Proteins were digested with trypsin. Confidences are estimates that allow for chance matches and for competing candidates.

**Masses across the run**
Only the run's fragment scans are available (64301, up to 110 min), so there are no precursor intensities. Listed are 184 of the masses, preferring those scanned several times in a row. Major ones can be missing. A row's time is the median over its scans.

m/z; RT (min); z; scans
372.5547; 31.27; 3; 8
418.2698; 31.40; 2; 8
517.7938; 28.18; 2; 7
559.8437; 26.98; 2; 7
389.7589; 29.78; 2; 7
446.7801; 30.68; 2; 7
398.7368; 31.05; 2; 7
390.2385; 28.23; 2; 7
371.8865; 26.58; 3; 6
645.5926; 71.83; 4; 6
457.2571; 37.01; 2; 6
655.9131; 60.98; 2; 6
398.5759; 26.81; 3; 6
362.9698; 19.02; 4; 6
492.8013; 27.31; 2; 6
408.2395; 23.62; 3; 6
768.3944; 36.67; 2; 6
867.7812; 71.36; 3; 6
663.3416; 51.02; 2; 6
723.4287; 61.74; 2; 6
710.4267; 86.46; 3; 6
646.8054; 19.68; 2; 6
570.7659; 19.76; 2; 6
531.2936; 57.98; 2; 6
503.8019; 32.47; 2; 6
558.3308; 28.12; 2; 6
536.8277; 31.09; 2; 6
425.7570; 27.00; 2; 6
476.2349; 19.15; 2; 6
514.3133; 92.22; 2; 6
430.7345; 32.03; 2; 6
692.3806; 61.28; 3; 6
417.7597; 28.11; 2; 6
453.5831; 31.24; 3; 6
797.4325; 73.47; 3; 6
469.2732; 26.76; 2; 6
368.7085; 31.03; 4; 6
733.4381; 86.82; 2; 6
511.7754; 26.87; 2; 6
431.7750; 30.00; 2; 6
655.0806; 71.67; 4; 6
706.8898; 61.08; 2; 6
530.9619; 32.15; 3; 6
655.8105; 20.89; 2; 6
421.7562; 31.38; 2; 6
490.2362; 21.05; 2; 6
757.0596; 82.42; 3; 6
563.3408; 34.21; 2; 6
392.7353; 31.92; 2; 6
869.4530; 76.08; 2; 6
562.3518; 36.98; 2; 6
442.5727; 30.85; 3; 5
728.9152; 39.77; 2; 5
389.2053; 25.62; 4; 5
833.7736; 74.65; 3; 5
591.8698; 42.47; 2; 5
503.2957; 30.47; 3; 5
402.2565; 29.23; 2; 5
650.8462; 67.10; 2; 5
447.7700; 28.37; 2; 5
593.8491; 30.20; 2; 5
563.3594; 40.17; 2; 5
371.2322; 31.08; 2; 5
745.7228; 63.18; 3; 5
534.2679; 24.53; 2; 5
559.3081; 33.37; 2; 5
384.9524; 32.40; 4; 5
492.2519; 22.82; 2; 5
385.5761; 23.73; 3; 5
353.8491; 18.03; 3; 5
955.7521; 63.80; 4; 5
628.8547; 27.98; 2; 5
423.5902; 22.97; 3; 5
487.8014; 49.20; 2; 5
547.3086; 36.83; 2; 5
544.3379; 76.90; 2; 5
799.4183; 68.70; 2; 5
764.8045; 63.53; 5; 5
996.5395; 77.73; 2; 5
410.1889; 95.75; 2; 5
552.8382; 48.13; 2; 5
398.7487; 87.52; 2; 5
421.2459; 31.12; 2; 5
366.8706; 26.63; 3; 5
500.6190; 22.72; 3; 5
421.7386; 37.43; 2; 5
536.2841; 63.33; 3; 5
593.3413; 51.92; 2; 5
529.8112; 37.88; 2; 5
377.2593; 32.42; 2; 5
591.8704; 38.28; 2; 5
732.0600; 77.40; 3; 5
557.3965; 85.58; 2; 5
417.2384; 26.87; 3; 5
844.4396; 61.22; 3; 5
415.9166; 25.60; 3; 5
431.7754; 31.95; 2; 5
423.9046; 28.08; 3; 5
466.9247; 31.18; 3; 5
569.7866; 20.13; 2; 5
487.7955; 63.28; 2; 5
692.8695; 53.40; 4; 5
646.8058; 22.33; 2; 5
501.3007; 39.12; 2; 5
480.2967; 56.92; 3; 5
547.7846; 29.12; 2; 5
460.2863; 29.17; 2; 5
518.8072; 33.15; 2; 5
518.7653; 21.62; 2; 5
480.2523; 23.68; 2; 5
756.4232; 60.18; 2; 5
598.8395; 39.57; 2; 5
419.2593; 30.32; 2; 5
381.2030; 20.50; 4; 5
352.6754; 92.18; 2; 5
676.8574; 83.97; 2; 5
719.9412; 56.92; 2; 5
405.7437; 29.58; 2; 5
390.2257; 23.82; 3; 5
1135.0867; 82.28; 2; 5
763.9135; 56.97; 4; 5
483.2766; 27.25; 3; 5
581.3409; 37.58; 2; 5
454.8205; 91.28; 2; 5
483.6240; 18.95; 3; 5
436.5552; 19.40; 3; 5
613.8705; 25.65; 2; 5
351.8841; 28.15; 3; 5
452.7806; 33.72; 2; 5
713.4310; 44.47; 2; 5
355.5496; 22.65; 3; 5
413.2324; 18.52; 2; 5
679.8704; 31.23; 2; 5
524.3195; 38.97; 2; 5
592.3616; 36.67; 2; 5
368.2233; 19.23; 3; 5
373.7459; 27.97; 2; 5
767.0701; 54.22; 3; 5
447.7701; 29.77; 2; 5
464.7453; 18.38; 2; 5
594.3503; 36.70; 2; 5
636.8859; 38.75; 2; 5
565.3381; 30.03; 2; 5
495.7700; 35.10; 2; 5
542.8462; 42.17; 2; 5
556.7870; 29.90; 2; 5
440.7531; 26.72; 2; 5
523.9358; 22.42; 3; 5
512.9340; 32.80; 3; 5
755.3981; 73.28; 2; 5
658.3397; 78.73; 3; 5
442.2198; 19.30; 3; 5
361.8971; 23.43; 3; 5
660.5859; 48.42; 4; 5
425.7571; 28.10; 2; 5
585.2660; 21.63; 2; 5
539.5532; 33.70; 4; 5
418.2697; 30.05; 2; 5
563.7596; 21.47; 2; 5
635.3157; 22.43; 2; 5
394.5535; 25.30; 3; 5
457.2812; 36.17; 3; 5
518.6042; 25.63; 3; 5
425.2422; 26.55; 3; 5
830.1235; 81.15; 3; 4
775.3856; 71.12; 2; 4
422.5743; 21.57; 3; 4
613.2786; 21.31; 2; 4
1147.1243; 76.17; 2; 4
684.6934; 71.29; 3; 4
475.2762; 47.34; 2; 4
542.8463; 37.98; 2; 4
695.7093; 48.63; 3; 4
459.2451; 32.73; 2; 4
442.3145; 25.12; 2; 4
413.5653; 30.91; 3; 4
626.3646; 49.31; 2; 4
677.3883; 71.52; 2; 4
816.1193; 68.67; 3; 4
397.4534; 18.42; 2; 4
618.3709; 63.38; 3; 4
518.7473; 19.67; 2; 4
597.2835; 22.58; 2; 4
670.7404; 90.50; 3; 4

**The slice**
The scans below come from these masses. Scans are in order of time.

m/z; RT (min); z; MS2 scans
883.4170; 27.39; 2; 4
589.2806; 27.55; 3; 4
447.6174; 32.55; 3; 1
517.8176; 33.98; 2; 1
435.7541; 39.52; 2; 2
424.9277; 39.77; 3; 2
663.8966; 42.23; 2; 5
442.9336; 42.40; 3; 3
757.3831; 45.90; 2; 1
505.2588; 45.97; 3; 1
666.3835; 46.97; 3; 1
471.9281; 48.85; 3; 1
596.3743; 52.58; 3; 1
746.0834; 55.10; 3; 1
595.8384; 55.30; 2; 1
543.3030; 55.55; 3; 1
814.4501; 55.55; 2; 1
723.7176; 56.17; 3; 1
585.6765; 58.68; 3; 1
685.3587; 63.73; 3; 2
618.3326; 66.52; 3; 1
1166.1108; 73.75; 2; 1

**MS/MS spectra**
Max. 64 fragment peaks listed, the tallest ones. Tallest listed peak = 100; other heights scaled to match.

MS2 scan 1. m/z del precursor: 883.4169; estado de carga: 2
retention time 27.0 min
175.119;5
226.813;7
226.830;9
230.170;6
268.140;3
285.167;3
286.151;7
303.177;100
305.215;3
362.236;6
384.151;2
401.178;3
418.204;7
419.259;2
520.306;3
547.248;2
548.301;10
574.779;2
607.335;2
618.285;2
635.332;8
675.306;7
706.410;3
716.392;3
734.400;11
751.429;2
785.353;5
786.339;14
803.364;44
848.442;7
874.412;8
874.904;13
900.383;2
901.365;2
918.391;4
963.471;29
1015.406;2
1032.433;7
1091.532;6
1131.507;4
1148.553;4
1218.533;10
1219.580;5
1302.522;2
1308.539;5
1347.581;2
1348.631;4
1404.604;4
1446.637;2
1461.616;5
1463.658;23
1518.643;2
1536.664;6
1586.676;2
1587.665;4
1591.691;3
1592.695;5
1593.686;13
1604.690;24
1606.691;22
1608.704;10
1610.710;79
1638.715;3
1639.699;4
Peptide candidates:
#1 (+304.21)-GGESVNDQGAEDQR (near certain)
Assigned peaks: y1 (175.119); y2 (303.177); y3 (418.204); y4 (547.248); y5 (618.285); y6 (675.306); y7 (803.364); y8 (918.391); y9 (1032.433); y10 (1131.507); y11 (1218.533); y12 (1347.581); y13 (1404.604); b1 (362.236); b2 (419.259); b3 (548.301); b4 (635.332); b5 (734.400); b6 (848.442); b7 (963.471); b8 (1091.532); b9 (1148.553); b10 (1219.580); b11 (1348.631); b12 (1463.658); y2-H2O (285.167); y2-NH3 (286.151); y3-NH3 (401.178); y7-H2O (785.353); y7-NH3 (786.339); y8-H2O (900.383); y8-NH3 (901.365); y9-NH3 (1015.406); b5-H2O (716.392); b12-NH3 (1446.637); a3 (520.306); a4 (607.335); a5 (706.410); precursor-H2O^2+ (874.412); precursor-NH3^2+ (874.904); cleaved tag (305.215)

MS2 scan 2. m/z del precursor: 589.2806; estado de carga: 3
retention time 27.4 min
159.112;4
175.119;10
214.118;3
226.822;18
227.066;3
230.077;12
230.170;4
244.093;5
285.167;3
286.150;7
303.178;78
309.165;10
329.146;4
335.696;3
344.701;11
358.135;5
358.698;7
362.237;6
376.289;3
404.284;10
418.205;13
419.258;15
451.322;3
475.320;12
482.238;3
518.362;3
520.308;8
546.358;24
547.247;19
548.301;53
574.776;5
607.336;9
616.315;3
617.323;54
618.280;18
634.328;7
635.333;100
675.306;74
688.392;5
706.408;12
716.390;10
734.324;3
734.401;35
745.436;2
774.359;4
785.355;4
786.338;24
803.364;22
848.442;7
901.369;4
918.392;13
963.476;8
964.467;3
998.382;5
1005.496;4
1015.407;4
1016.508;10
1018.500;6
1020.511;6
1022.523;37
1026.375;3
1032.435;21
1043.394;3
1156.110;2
The same neutral mass as scan 1, in a different charge state and at about the same time. The peaks in common include that scan's y2, y3, y4, y5, y6, y7, y8 and y9.
Peptide candidates:
#1 (+304.21)-GGESVNDQGAEDQR (near certain)
Assigned peaks: y1 (175.119); y2 (303.178); y3 (418.205); y4 (547.247); y5 (618.280); y6 (675.306); y7 (803.364); y8 (918.392); y9 (1032.435); b1 (362.237); b2 (419.258); b3 (548.301); b4 (635.333); b5 (734.401); b6 (848.442); b7 (963.476); y2-H2O (285.167); y2-NH3 (286.150); y7-H2O (785.355); y7-NH3 (786.338); y8-NH3 (901.369); y9-NH3 (1015.407); b4-H2O (617.323); b5-H2O (716.390); a3 (520.308); a4 (607.336); a5 (706.408); VN internal (214.118); ND internal (230.077); DQ internal (244.093); VND internal (329.146); NDQ internal (358.135)

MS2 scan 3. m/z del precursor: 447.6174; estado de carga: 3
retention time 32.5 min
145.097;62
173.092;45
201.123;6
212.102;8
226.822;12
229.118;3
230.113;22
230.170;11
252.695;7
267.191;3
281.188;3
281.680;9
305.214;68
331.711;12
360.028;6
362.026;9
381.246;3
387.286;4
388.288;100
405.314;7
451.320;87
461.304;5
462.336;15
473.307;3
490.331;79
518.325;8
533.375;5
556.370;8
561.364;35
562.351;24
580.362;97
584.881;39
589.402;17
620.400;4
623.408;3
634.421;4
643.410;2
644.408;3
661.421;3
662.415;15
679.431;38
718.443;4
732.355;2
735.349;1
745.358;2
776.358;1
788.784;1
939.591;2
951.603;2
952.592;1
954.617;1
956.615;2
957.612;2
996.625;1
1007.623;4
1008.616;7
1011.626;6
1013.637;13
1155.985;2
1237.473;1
Peptide candidates:
#1 TAGK(+304.21)VEK(+304.21) (near certain)
Assigned peaks: y1 (451.320); y2 (580.362); y3 (679.431); y4^2+ (556.370); y5^2+ (584.881); y6^2+ (620.400); b2 (173.092); b3 (230.113); b4 (662.415); b4^2+ (331.711); b5^2+ (381.246); y2-H2O (562.351); y2-H2O^2+ (281.680); y3-H2O (661.421); b3-H2O (212.102); b4-H2O (644.408); a2 (145.097); a4 (634.421); VE-CO internal (201.123); VE internal (229.118); GK(+304.21)-CO internal (462.336); GK(+304.21) internal (490.331); AGK(+304.21) internal (561.364); GK(+304.21)V internal (589.402); GK(+304.21)VE internal (718.443); cleaved tag (305.214)

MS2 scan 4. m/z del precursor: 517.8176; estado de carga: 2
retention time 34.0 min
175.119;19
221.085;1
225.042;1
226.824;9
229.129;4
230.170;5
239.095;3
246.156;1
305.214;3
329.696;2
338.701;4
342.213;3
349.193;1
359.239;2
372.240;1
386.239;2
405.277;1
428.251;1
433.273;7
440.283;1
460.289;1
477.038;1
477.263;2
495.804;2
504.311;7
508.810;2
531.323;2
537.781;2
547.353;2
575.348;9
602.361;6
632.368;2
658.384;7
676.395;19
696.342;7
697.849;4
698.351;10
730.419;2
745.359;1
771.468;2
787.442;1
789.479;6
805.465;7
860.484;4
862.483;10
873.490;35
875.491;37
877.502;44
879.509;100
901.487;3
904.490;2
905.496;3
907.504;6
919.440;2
Peptide candidates:
#1 (+304.21)-QAATLAR (near certain)
Assigned peaks: y1 (175.119); y2 (246.156); y3 (359.239); y4 (460.289); y5 (531.323); y6 (602.361); b1 (433.273); b2 (504.311); b3 (575.348); b4 (676.395); b5 (789.479); y2-NH3 (229.129); y3-NH3 (342.213); b4-H2O (658.384); b5-H2O (771.468); a1 (405.277); a3 (547.353); precursor-H2O^2+ (508.810); cleaved tag (305.214)

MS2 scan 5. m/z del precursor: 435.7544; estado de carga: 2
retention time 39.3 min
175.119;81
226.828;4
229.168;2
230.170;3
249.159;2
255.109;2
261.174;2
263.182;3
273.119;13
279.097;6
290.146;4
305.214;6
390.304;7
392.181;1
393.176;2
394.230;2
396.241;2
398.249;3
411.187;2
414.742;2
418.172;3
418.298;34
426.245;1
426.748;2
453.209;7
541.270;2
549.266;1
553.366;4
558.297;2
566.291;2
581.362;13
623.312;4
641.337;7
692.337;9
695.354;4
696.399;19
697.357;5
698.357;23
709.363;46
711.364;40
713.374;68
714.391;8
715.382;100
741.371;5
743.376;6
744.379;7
Peptide candidates: not identified

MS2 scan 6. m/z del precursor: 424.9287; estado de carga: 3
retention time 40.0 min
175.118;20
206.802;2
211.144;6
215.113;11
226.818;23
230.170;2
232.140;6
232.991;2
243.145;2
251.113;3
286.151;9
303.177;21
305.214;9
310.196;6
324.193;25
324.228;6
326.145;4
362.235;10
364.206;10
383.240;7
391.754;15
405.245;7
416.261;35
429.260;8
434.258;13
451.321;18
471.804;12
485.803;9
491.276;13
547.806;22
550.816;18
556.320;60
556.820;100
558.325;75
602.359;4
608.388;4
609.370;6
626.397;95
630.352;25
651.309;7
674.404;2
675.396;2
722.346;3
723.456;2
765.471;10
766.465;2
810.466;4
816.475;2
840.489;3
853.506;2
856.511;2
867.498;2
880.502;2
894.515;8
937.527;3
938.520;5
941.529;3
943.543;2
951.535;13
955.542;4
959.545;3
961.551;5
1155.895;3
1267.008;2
Peptide candidates:
#1 (+304.21)-GERPLLAGR (near certain)
Assigned peaks: y1 (175.118); y2 (232.140); y3 (303.177); y4 (416.261); y6 (626.397); y7^2+ (391.754); b1 (362.235); b2 (491.276); b3^2+ (324.193); b5^2+ (429.260); b6^2+ (485.803); y2-NH3 (215.113); y3-NH3 (286.151); y6-NH3 (609.370); y7-NH3 (765.471); y7-NH3^2+ (383.240); y8-NH3 (894.515); b3-NH3 (630.352); b4-NH3^2+ (364.206); b5-NH3 (840.489); PL internal (211.144); PLL internal (324.228); cleaved tag (305.214)

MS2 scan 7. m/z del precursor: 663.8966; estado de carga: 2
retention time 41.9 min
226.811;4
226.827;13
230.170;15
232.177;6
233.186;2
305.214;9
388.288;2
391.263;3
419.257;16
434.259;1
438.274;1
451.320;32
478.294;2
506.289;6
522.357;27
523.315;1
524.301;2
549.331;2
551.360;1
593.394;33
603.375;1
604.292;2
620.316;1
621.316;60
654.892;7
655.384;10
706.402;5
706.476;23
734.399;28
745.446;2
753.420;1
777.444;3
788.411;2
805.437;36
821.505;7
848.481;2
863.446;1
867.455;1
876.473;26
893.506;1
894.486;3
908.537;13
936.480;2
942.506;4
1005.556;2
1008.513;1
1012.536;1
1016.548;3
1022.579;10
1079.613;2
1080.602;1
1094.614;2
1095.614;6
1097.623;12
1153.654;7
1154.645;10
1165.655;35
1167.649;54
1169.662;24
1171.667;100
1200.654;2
Peptide candidates:
#1 (+304.21)-NSDIAAK(+304.21) (near certain)
Assigned peaks: y1 (451.320); y2 (522.357); y3 (593.394); y4 (706.476); y5 (821.505); y6 (908.537); b1 (419.257); b2 (506.289); b3 (621.316); b4 (734.399); b5 (805.437); b6 (876.473); b3-NH3 (604.292); b5-NH3 (788.411); a1 (391.263); a2 (478.294); a4 (706.402); a5 (777.444); a6 (848.481); precursor-H2O^2+ (654.892); precursor-NH3^2+ (655.384); cleaved tag (305.214)

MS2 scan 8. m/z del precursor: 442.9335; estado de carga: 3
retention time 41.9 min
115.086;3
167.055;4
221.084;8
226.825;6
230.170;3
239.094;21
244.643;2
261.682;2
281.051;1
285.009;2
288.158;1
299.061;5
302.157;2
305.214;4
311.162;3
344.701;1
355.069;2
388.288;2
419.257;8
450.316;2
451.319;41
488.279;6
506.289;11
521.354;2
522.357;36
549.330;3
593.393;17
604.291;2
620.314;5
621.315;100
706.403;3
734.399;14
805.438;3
The same neutral mass as scan 7, in a different charge state and at about the same time. The peaks in common include scan 7's b1, b2, b3, b4, b5, y1, y2 and y3.
Peptide candidates:
#1 (+304.21)-NSDIAAK(+304.21) (near certain)
Assigned peaks: y1 (451.319); y2 (522.357); y2^2+ (261.682); y3 (593.393); b1 (419.257); b2 (506.289); b3 (621.315); b4 (734.399); b5 (805.438); b2-H2O (488.279); b3-NH3 (604.291); a4 (706.403); cleaved tag (305.214)

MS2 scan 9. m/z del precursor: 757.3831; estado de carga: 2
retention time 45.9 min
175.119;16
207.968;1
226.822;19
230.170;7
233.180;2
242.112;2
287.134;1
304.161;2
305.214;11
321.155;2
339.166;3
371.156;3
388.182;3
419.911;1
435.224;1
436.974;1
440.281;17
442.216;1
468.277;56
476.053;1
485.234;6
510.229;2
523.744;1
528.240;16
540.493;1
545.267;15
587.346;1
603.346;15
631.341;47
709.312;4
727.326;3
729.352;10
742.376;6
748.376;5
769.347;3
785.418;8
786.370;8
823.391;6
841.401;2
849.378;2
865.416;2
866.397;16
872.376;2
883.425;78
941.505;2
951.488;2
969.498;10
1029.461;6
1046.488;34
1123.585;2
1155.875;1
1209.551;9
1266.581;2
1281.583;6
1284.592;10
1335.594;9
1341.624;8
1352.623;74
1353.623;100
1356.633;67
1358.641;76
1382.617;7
Peptide candidates:
#1 (+304.21)-YYPGPSPGSER (near certain)
Assigned peaks: y1 (175.119); y2 (304.161); y5 (545.267); y7 (729.352); y8 (786.370); y9 (883.425); y9^2+ (442.216); y10 (1046.488); y10^2+ (523.744); b1 (468.277); b2 (631.341); b4 (785.418); b6 (969.498); y2-NH3 (287.134); y5-NH3 (528.240); y8-NH3 (769.347); y9-H2O (865.416); y9-NH3 (866.397); y10-NH3 (1029.461); b6-H2O (951.488); a1 (440.281); a2 (603.346); a6 (941.505); precursor-H2O^2+ (748.376); GPS internal (242.112); PGPS internal (339.166); PGSE internal (371.156); cleaved tag (305.214)

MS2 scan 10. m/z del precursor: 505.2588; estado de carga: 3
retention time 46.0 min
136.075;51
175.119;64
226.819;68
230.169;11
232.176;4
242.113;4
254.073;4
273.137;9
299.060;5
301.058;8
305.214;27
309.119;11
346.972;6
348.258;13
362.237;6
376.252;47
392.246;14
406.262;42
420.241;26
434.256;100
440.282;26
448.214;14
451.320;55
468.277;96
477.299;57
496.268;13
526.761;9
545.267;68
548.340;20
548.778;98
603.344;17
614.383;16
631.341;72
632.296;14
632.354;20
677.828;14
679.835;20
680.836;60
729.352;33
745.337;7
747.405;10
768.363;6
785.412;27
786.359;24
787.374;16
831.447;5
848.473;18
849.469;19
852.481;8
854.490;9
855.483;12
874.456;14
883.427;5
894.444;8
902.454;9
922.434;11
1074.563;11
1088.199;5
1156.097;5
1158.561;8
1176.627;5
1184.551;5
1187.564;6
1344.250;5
Same neutral mass as scan 9, at another charge and at about the same time. The peaks in common include scan 9's b1, b2, b4, y1, y5, y7 and y9.
Peptide candidates:
#1 (+304.21)-YYPGPSPGSER (near certain)
Assigned peaks: y1 (175.119); y4 (448.214); y5 (545.267); y5^2+ (273.137); y6 (632.296); y7 (729.352); y9 (883.427); b1 (468.277); b2 (631.341); b4 (785.412); y8-H2O (768.363); a1 (440.282); a2 (603.344); GPS internal (242.113); immonium Y (136.075); cleaved tag (305.214)

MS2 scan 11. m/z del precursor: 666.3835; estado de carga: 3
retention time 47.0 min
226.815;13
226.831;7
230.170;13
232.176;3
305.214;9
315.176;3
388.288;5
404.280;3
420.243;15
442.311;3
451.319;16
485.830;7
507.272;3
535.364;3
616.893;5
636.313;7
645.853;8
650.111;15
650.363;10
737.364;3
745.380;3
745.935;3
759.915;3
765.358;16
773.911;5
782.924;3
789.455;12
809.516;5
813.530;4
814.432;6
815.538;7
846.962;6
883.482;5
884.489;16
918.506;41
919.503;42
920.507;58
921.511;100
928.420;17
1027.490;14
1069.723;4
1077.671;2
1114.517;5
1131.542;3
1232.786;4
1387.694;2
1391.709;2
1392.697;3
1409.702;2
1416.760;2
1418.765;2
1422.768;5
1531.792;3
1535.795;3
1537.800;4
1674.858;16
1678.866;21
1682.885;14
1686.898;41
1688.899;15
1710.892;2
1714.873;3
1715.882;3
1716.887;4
Peptide candidates:
#1 (+304.21)-DSQ(+0.98)EYVSK(+304.21)K(+304.21) (near certain)
Assigned peaks: y1 (451.319); y2^2+ (442.311); y3^2+ (485.830); y4 (1069.723); y4^2+ (535.364); y5 (1232.786); y5^2+ (616.893); y7^2+ (745.935); y8^2+ (789.455); b1 (420.243); b2 (507.272); b3 (636.313); b4 (765.358); b5 (928.420); b6 (1027.490); b7 (1114.517); b8^2+ (773.911); a4 (737.364); cleaved tag (305.214)

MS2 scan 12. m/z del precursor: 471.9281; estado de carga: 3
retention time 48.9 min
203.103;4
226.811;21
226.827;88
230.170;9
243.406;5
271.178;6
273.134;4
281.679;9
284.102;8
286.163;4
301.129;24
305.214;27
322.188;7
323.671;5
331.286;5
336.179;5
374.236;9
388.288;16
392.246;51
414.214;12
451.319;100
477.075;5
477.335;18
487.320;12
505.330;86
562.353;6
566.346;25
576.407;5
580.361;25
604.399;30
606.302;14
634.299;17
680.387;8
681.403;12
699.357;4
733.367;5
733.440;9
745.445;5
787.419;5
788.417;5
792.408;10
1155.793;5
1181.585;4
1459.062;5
Peptide candidates:
#1 YHLGYVTEK(+304.21) (near certain)
Assigned peaks: y1 (451.319); y2 (580.361); y3 (681.403); b2 (301.129); b3 (414.214); b5 (634.299); b6 (733.367); y2-H2O (562.353); y2-H2O^2+ (281.679); a2 (273.134); a5 (606.302); cleaved tag (305.214)

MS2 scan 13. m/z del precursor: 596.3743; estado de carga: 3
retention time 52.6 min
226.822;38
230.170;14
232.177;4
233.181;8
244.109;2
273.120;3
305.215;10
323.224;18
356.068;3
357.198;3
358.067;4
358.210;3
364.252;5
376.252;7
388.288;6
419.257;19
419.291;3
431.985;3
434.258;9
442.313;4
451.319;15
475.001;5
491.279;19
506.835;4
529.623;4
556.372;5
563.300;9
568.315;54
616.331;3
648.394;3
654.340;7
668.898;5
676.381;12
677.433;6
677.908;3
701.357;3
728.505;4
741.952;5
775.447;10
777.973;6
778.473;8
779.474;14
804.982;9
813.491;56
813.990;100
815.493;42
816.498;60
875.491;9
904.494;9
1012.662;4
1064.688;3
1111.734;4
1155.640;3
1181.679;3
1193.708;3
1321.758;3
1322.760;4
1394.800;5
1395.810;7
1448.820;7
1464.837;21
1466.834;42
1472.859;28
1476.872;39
Peptide candidates:
#1 (+304.21)-EELVEK(+304.21)K(+304.21) (very likely)
Assigned peaks: y1 (451.319); y2^2+ (442.313); y3 (1012.662); y3^2+ (506.835); y4 (1111.734); y4^2+ (556.372); y6^2+ (677.433); b1 (434.258); b2 (563.300); b3 (676.381); b4 (775.447); b5 (904.494); b6^2+ (668.898); a3 (648.394); cleaved tag (305.215)

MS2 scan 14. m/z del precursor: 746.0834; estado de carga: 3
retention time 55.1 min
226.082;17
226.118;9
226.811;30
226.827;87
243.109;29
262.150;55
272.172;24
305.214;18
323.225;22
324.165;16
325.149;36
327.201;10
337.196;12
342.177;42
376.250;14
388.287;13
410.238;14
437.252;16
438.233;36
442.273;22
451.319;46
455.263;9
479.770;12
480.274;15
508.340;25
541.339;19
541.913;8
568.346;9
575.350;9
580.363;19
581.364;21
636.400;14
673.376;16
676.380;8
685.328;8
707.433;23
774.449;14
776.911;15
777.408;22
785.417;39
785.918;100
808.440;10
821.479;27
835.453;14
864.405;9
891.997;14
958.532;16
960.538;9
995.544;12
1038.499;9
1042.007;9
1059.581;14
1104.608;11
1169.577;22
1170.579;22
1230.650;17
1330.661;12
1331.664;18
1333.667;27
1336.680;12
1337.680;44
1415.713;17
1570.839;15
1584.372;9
Peptide candidates:
#1 QNVLLVPQEGVTHNAQGK(+304.21) (near certain)
Assigned peaks: y1 (451.319); y2 (508.340); y3 (636.400); y4 (707.433); y5 (821.479); y6 (958.532); y6^2+ (479.770); y7 (1059.581); y12^2+ (785.417); b2 (243.109); b3 (342.177); b4 (455.263); b5 (568.346); y12-NH3^2+ (776.911); b2-NH3 (226.082); b3-H2O (324.165); b3-NH3 (325.149); b4-H2O (437.252); b4-NH3 (438.233); NVL internal (327.201); cleaved tag (305.214); y6^2+ isotope (480.274); y12-NH3^2+ isotope (777.408)

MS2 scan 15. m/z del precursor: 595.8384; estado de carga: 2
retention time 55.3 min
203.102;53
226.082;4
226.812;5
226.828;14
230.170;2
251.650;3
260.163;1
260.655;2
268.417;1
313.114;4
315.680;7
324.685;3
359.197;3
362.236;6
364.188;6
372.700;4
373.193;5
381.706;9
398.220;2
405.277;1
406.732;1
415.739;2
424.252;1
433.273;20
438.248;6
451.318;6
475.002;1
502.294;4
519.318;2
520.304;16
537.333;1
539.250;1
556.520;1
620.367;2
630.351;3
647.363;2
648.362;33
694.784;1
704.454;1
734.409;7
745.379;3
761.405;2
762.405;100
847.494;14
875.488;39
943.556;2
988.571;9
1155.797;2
Peptide candidates:
#1 (+304.21)-GASQNIIPS (near certain)
Assigned peaks: y2 (203.102); b1 (362.236); b2 (433.273); b3 (520.304); b4 (648.362); b5 (762.405); b6 (875.488); b7 (988.571); b3-H2O (502.294); b4-H2O (630.351); b5-NH3 (745.379); a2 (405.277); a4 (620.367); a5 (734.409); a6 (847.494)

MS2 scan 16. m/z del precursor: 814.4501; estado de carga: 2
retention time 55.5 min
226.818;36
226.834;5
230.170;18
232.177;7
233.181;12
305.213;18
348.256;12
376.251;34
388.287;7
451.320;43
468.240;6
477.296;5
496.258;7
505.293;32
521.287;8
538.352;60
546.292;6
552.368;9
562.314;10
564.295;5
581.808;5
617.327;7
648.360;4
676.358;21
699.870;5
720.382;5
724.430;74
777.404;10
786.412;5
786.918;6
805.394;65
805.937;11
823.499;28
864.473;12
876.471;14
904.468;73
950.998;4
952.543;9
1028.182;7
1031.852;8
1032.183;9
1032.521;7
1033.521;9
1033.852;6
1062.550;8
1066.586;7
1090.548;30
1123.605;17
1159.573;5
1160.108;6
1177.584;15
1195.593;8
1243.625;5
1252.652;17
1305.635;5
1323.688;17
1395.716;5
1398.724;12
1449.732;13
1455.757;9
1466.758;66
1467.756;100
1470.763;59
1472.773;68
Peptide candidates:
#1 (+304.21)-AEGNEVWSK(+304.21) (near certain)
Assigned peaks: y1 (451.320); y2 (538.352); y3 (724.430); y4 (823.499); y5 (952.543); y6 (1066.586); y7 (1123.605); y8 (1252.652); b1 (376.251); b2 (505.293); b3 (562.314); b4 (676.358); b5 (805.394); b6 (904.468); b7 (1090.548); b8 (1177.584); b8-H2O (1159.573); a1 (348.256); a2 (477.296); a4 (648.360); a5 (777.404); a6 (876.471); a7 (1062.550); precursor-NH3^2+ (805.937); cleaved tag (305.213)

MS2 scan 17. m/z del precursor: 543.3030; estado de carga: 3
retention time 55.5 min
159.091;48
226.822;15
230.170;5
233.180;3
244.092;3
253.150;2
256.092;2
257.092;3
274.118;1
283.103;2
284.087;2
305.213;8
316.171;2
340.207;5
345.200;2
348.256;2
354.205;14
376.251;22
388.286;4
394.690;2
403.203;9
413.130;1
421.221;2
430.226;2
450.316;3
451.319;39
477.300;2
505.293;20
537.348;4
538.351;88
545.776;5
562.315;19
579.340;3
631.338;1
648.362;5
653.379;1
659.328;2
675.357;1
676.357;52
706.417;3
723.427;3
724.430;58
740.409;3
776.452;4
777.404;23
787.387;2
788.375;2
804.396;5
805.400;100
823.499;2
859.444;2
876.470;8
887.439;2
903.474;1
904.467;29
The same neutral mass as scan 16, at another charge and at about the same time. Shared peaks include scan 16's b3, b4, b5, b6, y1, y2, y3 and y4.
Peptide candidates:
#1 (+304.21)-AEGNEVWSK(+304.21) (near certain)
Assigned peaks: y1 (451.319); y2 (538.351); y3 (724.430); y4 (823.499); b1 (376.251); b2 (505.293); b3 (562.315); b4 (676.357); b5 (805.400); b6 (904.467); y3-H2O (706.417); y3-NH3^2+ (354.205); b4-NH3 (659.328); b5-H2O (787.387); b5-NH3 (788.375); b6-NH3 (887.439); a1 (348.256); a2 (477.300); a4 (648.362); a5 (777.404); a6 (876.470); NE internal (244.092); WS internal (274.118); immonium W (159.091); cleaved tag (305.213)

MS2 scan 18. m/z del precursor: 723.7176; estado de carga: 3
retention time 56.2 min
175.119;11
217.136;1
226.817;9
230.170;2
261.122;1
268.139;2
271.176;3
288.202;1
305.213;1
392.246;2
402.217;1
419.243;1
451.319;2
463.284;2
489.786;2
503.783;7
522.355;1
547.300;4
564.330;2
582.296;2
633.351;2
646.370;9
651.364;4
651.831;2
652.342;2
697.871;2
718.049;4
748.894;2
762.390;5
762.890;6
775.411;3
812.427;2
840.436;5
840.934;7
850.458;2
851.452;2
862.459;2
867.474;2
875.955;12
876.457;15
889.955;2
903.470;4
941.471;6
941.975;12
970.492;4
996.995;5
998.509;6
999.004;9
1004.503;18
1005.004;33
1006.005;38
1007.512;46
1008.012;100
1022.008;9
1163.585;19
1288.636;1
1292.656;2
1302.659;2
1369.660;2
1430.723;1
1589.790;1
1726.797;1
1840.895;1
Peptide candidates:
#1 (+304.21)-SATSAQRPYQEVGAMIR (near certain)
Assigned peaks: y1 (175.119); y2 (288.202); y3 (419.243); y5 (547.300); y6 (646.370); y7 (775.411); y8 (903.470); y10 (1163.585); y10^2+ (582.296); b1 (392.246); b2 (463.284); b3 (564.330); b4 (651.364); b6 (850.458); b7^2+ (503.783); b10^2+ (697.871); b11^2+ (762.390); b13^2+ (840.436); b14^2+ (875.955); b15^2+ (941.471); y2-NH3 (271.176); y3-NH3 (402.217); y11-NH3 (1302.659); y11-NH3^2+ (651.831); y12-NH3 (1430.723); b4-H2O (633.351); cleaved tag (305.213); b11^2+ isotope (762.890); b13^2+ isotope (840.934); b14^2+ isotope (876.457); b15^2+ isotope (941.975)

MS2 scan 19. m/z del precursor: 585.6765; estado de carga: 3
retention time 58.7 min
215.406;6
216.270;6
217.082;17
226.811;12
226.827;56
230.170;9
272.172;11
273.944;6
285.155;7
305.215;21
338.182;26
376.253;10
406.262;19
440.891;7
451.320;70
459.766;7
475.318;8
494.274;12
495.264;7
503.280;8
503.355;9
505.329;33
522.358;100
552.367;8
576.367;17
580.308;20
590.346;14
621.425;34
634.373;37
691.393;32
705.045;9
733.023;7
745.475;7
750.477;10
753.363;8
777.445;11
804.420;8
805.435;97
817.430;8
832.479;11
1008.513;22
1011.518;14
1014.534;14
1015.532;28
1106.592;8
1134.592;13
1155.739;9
Peptide candidates:
#1 (+304.21)-TVEGNLSEVAK(+304.21) (near certain)
Assigned peaks: y1 (451.320); y2 (522.358); y3 (621.425); b1 (406.262); b2 (505.329); b3 (634.373); b4 (691.393); b5 (805.435); b8 (1134.592); a5 (777.445); SE internal (217.082); GNL internal (285.155); cleaved tag (305.215)

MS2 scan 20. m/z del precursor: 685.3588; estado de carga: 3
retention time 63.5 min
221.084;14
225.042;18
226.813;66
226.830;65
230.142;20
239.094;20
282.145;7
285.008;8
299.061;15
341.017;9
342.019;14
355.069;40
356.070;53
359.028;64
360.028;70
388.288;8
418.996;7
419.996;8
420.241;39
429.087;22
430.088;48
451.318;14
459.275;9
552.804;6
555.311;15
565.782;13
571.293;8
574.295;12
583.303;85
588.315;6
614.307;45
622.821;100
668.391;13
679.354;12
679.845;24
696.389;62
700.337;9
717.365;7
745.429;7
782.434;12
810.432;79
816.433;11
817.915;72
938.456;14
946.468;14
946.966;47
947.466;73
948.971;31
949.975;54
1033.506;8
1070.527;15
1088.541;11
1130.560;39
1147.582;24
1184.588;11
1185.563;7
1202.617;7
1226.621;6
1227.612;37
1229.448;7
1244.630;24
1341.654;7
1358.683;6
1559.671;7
Peptide candidates:
#1 (+304.21)-DYINPPSFVEEQRR (near certain)
Assigned peaks: y3 (459.275); y3^2+ (230.142); y4 (588.315); y5 (717.365); y6 (816.433); y9 (1147.582); y9^2+ (574.295); y10 (1244.630); y10^2+ (622.821); y11 (1358.683); y11^2+ (679.845); y13^2+ (817.915); b1 (420.241); b2 (583.303); b3 (696.389); b4 (810.432); y4-NH3 (571.293); y5-NH3 (700.337); y7-NH3 (946.468); y8-NH3 (1033.506); y9-NH3 (1130.560); y9-NH3^2+ (565.782); y10-H2O (1226.621); y10-NH3 (1227.612); y10-NH3^2+ (614.307); y11-NH3 (1341.654); a2 (555.311); a3 (668.391); a4 (782.434); precursor-H2O^3+ (679.354); PPS internal (282.145)

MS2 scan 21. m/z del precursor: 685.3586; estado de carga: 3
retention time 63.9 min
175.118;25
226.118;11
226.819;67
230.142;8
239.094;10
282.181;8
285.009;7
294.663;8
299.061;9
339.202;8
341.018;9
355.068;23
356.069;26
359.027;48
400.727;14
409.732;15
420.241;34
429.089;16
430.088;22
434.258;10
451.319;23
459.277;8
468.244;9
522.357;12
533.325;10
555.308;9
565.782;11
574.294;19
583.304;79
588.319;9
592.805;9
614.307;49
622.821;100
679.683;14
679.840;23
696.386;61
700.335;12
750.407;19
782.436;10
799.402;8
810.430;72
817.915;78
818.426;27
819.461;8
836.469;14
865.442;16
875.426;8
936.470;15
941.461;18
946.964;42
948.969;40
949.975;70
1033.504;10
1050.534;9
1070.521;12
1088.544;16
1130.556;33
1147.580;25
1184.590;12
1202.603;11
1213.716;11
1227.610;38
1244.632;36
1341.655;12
The same precursor as scan 20 and at about the same time. Recurring here: scan 20's y3^2+, y4, y9, y9^2+, y10, y10^2+, y11^2+ and y13^2+.
Peptide candidates:
#1 (+304.21)-DYINPPSFVEEQRR (near certain)
Assigned peaks: y1 (175.118); y3 (459.277); y3^2+ (230.142); y4 (588.319); y4^2+ (294.663); y8 (1050.534); y9 (1147.580); y9^2+ (574.294); y10 (1244.632); y10^2+ (622.821); y11^2+ (679.840); y13^2+ (817.915); b1 (420.241); b2 (583.304); b3 (696.386); b4 (810.430); y5-NH3 (700.335); y6-NH3 (799.402); y8-NH3 (1033.504); y9-NH3 (1130.556); y9-NH3^2+ (565.782); y10-NH3 (1227.610); y10-NH3^2+ (614.307); y11-NH3 (1341.655); a2 (555.308); a4 (782.436); precursor-NH3^3+ (679.683)

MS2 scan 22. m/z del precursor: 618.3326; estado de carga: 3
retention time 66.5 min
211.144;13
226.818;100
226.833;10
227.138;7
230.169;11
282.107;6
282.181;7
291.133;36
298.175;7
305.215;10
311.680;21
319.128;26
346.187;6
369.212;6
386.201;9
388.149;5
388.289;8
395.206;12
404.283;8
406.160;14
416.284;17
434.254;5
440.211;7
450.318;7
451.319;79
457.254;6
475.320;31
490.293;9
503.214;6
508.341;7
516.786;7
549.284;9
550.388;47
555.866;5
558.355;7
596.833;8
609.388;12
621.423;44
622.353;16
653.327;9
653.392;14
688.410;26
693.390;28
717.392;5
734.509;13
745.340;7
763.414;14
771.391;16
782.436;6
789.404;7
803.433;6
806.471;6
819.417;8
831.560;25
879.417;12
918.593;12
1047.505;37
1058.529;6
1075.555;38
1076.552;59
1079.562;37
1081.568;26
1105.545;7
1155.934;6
Peptide candidates:
#1 (+304.21)-GLM(+15.99)AIPAPESEYVR (very likely)
Assigned peaks: y5 (653.327); y7 (879.417); y7^2+ (440.211); y9 (1047.505); b2 (475.320); b3 (622.353); b4 (693.390); b5 (806.471); b3-CH4SO (558.355); cleaved tag (305.215)

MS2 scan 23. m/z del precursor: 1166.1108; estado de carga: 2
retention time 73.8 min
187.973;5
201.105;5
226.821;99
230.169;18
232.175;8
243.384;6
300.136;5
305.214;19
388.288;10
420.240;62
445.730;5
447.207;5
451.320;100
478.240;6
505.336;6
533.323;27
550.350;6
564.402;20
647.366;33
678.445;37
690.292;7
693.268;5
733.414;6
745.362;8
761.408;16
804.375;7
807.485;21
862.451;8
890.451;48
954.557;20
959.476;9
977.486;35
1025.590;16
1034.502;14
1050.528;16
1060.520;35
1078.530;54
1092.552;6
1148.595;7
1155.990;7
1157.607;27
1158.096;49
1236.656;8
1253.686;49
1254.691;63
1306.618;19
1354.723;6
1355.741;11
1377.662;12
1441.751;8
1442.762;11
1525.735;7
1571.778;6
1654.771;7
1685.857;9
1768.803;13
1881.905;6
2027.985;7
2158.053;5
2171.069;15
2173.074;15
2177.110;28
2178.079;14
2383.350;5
Peptide candidates:
#1 (+304.21)-DLNNESTPMAFENIK(+304.21) (near certain)
Assigned peaks: y1 (451.320); y2 (564.402); y3 (678.445); y4 (807.485); y5 (954.557); y6 (1025.590); y8 (1253.686); y9 (1354.723); y10 (1441.751); b1 (420.240); b2 (533.323); b3 (647.366); b4 (761.408); b5 (890.451); b6 (977.486); b7 (1078.530); b9 (1306.618); b10 (1377.662); y8-NH3 (1236.656); b6-H2O (959.476); b7-H2O (1060.520); a4 (733.414); a5 (862.451); a7 (1050.528); PMA internal (300.136); PMAF internal (447.207); PMAFEN internal (690.292); cleaved tag (305.214); y8 isotope (1254.691); y10 isotope (1442.762)

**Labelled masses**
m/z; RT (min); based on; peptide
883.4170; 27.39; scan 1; (+304.21)-GGESVNDQGAEDQR
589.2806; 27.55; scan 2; (+304.21)-GGESVNDQGAEDQR
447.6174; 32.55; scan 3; TAGK(+304.21)VEK(+304.21)
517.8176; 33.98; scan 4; (+304.21)-QAATLAR
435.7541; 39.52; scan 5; no label
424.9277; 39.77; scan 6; (+304.21)-GERPLLAGR
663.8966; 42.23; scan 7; (+304.21)-NSDIAAK(+304.21)
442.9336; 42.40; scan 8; (+304.21)-NSDIAAK(+304.21)
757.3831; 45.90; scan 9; (+304.21)-YYPGPSPGSER
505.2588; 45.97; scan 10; (+304.21)-YYPGPSPGSER
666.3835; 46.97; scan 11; (+304.21)-DSQ(+0.98)EYVSK(+304.21)K(+304.21)
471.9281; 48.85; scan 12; YHLGYVTEK(+304.21)
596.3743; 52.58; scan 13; (+304.21)-EELVEK(+304.21)K(+304.21)
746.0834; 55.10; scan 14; QNVLLVPQEGVTHNAQGK(+304.21)
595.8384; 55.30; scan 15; (+304.21)-GASQNIIPS
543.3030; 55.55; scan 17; (+304.21)-AEGNEVWSK(+304.21)
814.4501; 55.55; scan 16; (+304.21)-AEGNEVWSK(+304.21)
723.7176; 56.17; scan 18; (+304.21)-SATSAQRPYQEVGAMIR
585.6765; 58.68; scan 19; (+304.21)-TVEGNLSEVAK(+304.21)
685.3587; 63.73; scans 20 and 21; (+304.21)-DYINPPSFVEEQRR
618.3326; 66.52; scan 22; (+304.21)-GLM(+15.99)AIPAPESEYVR
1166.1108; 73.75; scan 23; (+304.21)-DLNNESTPMAFENIK(+304.21)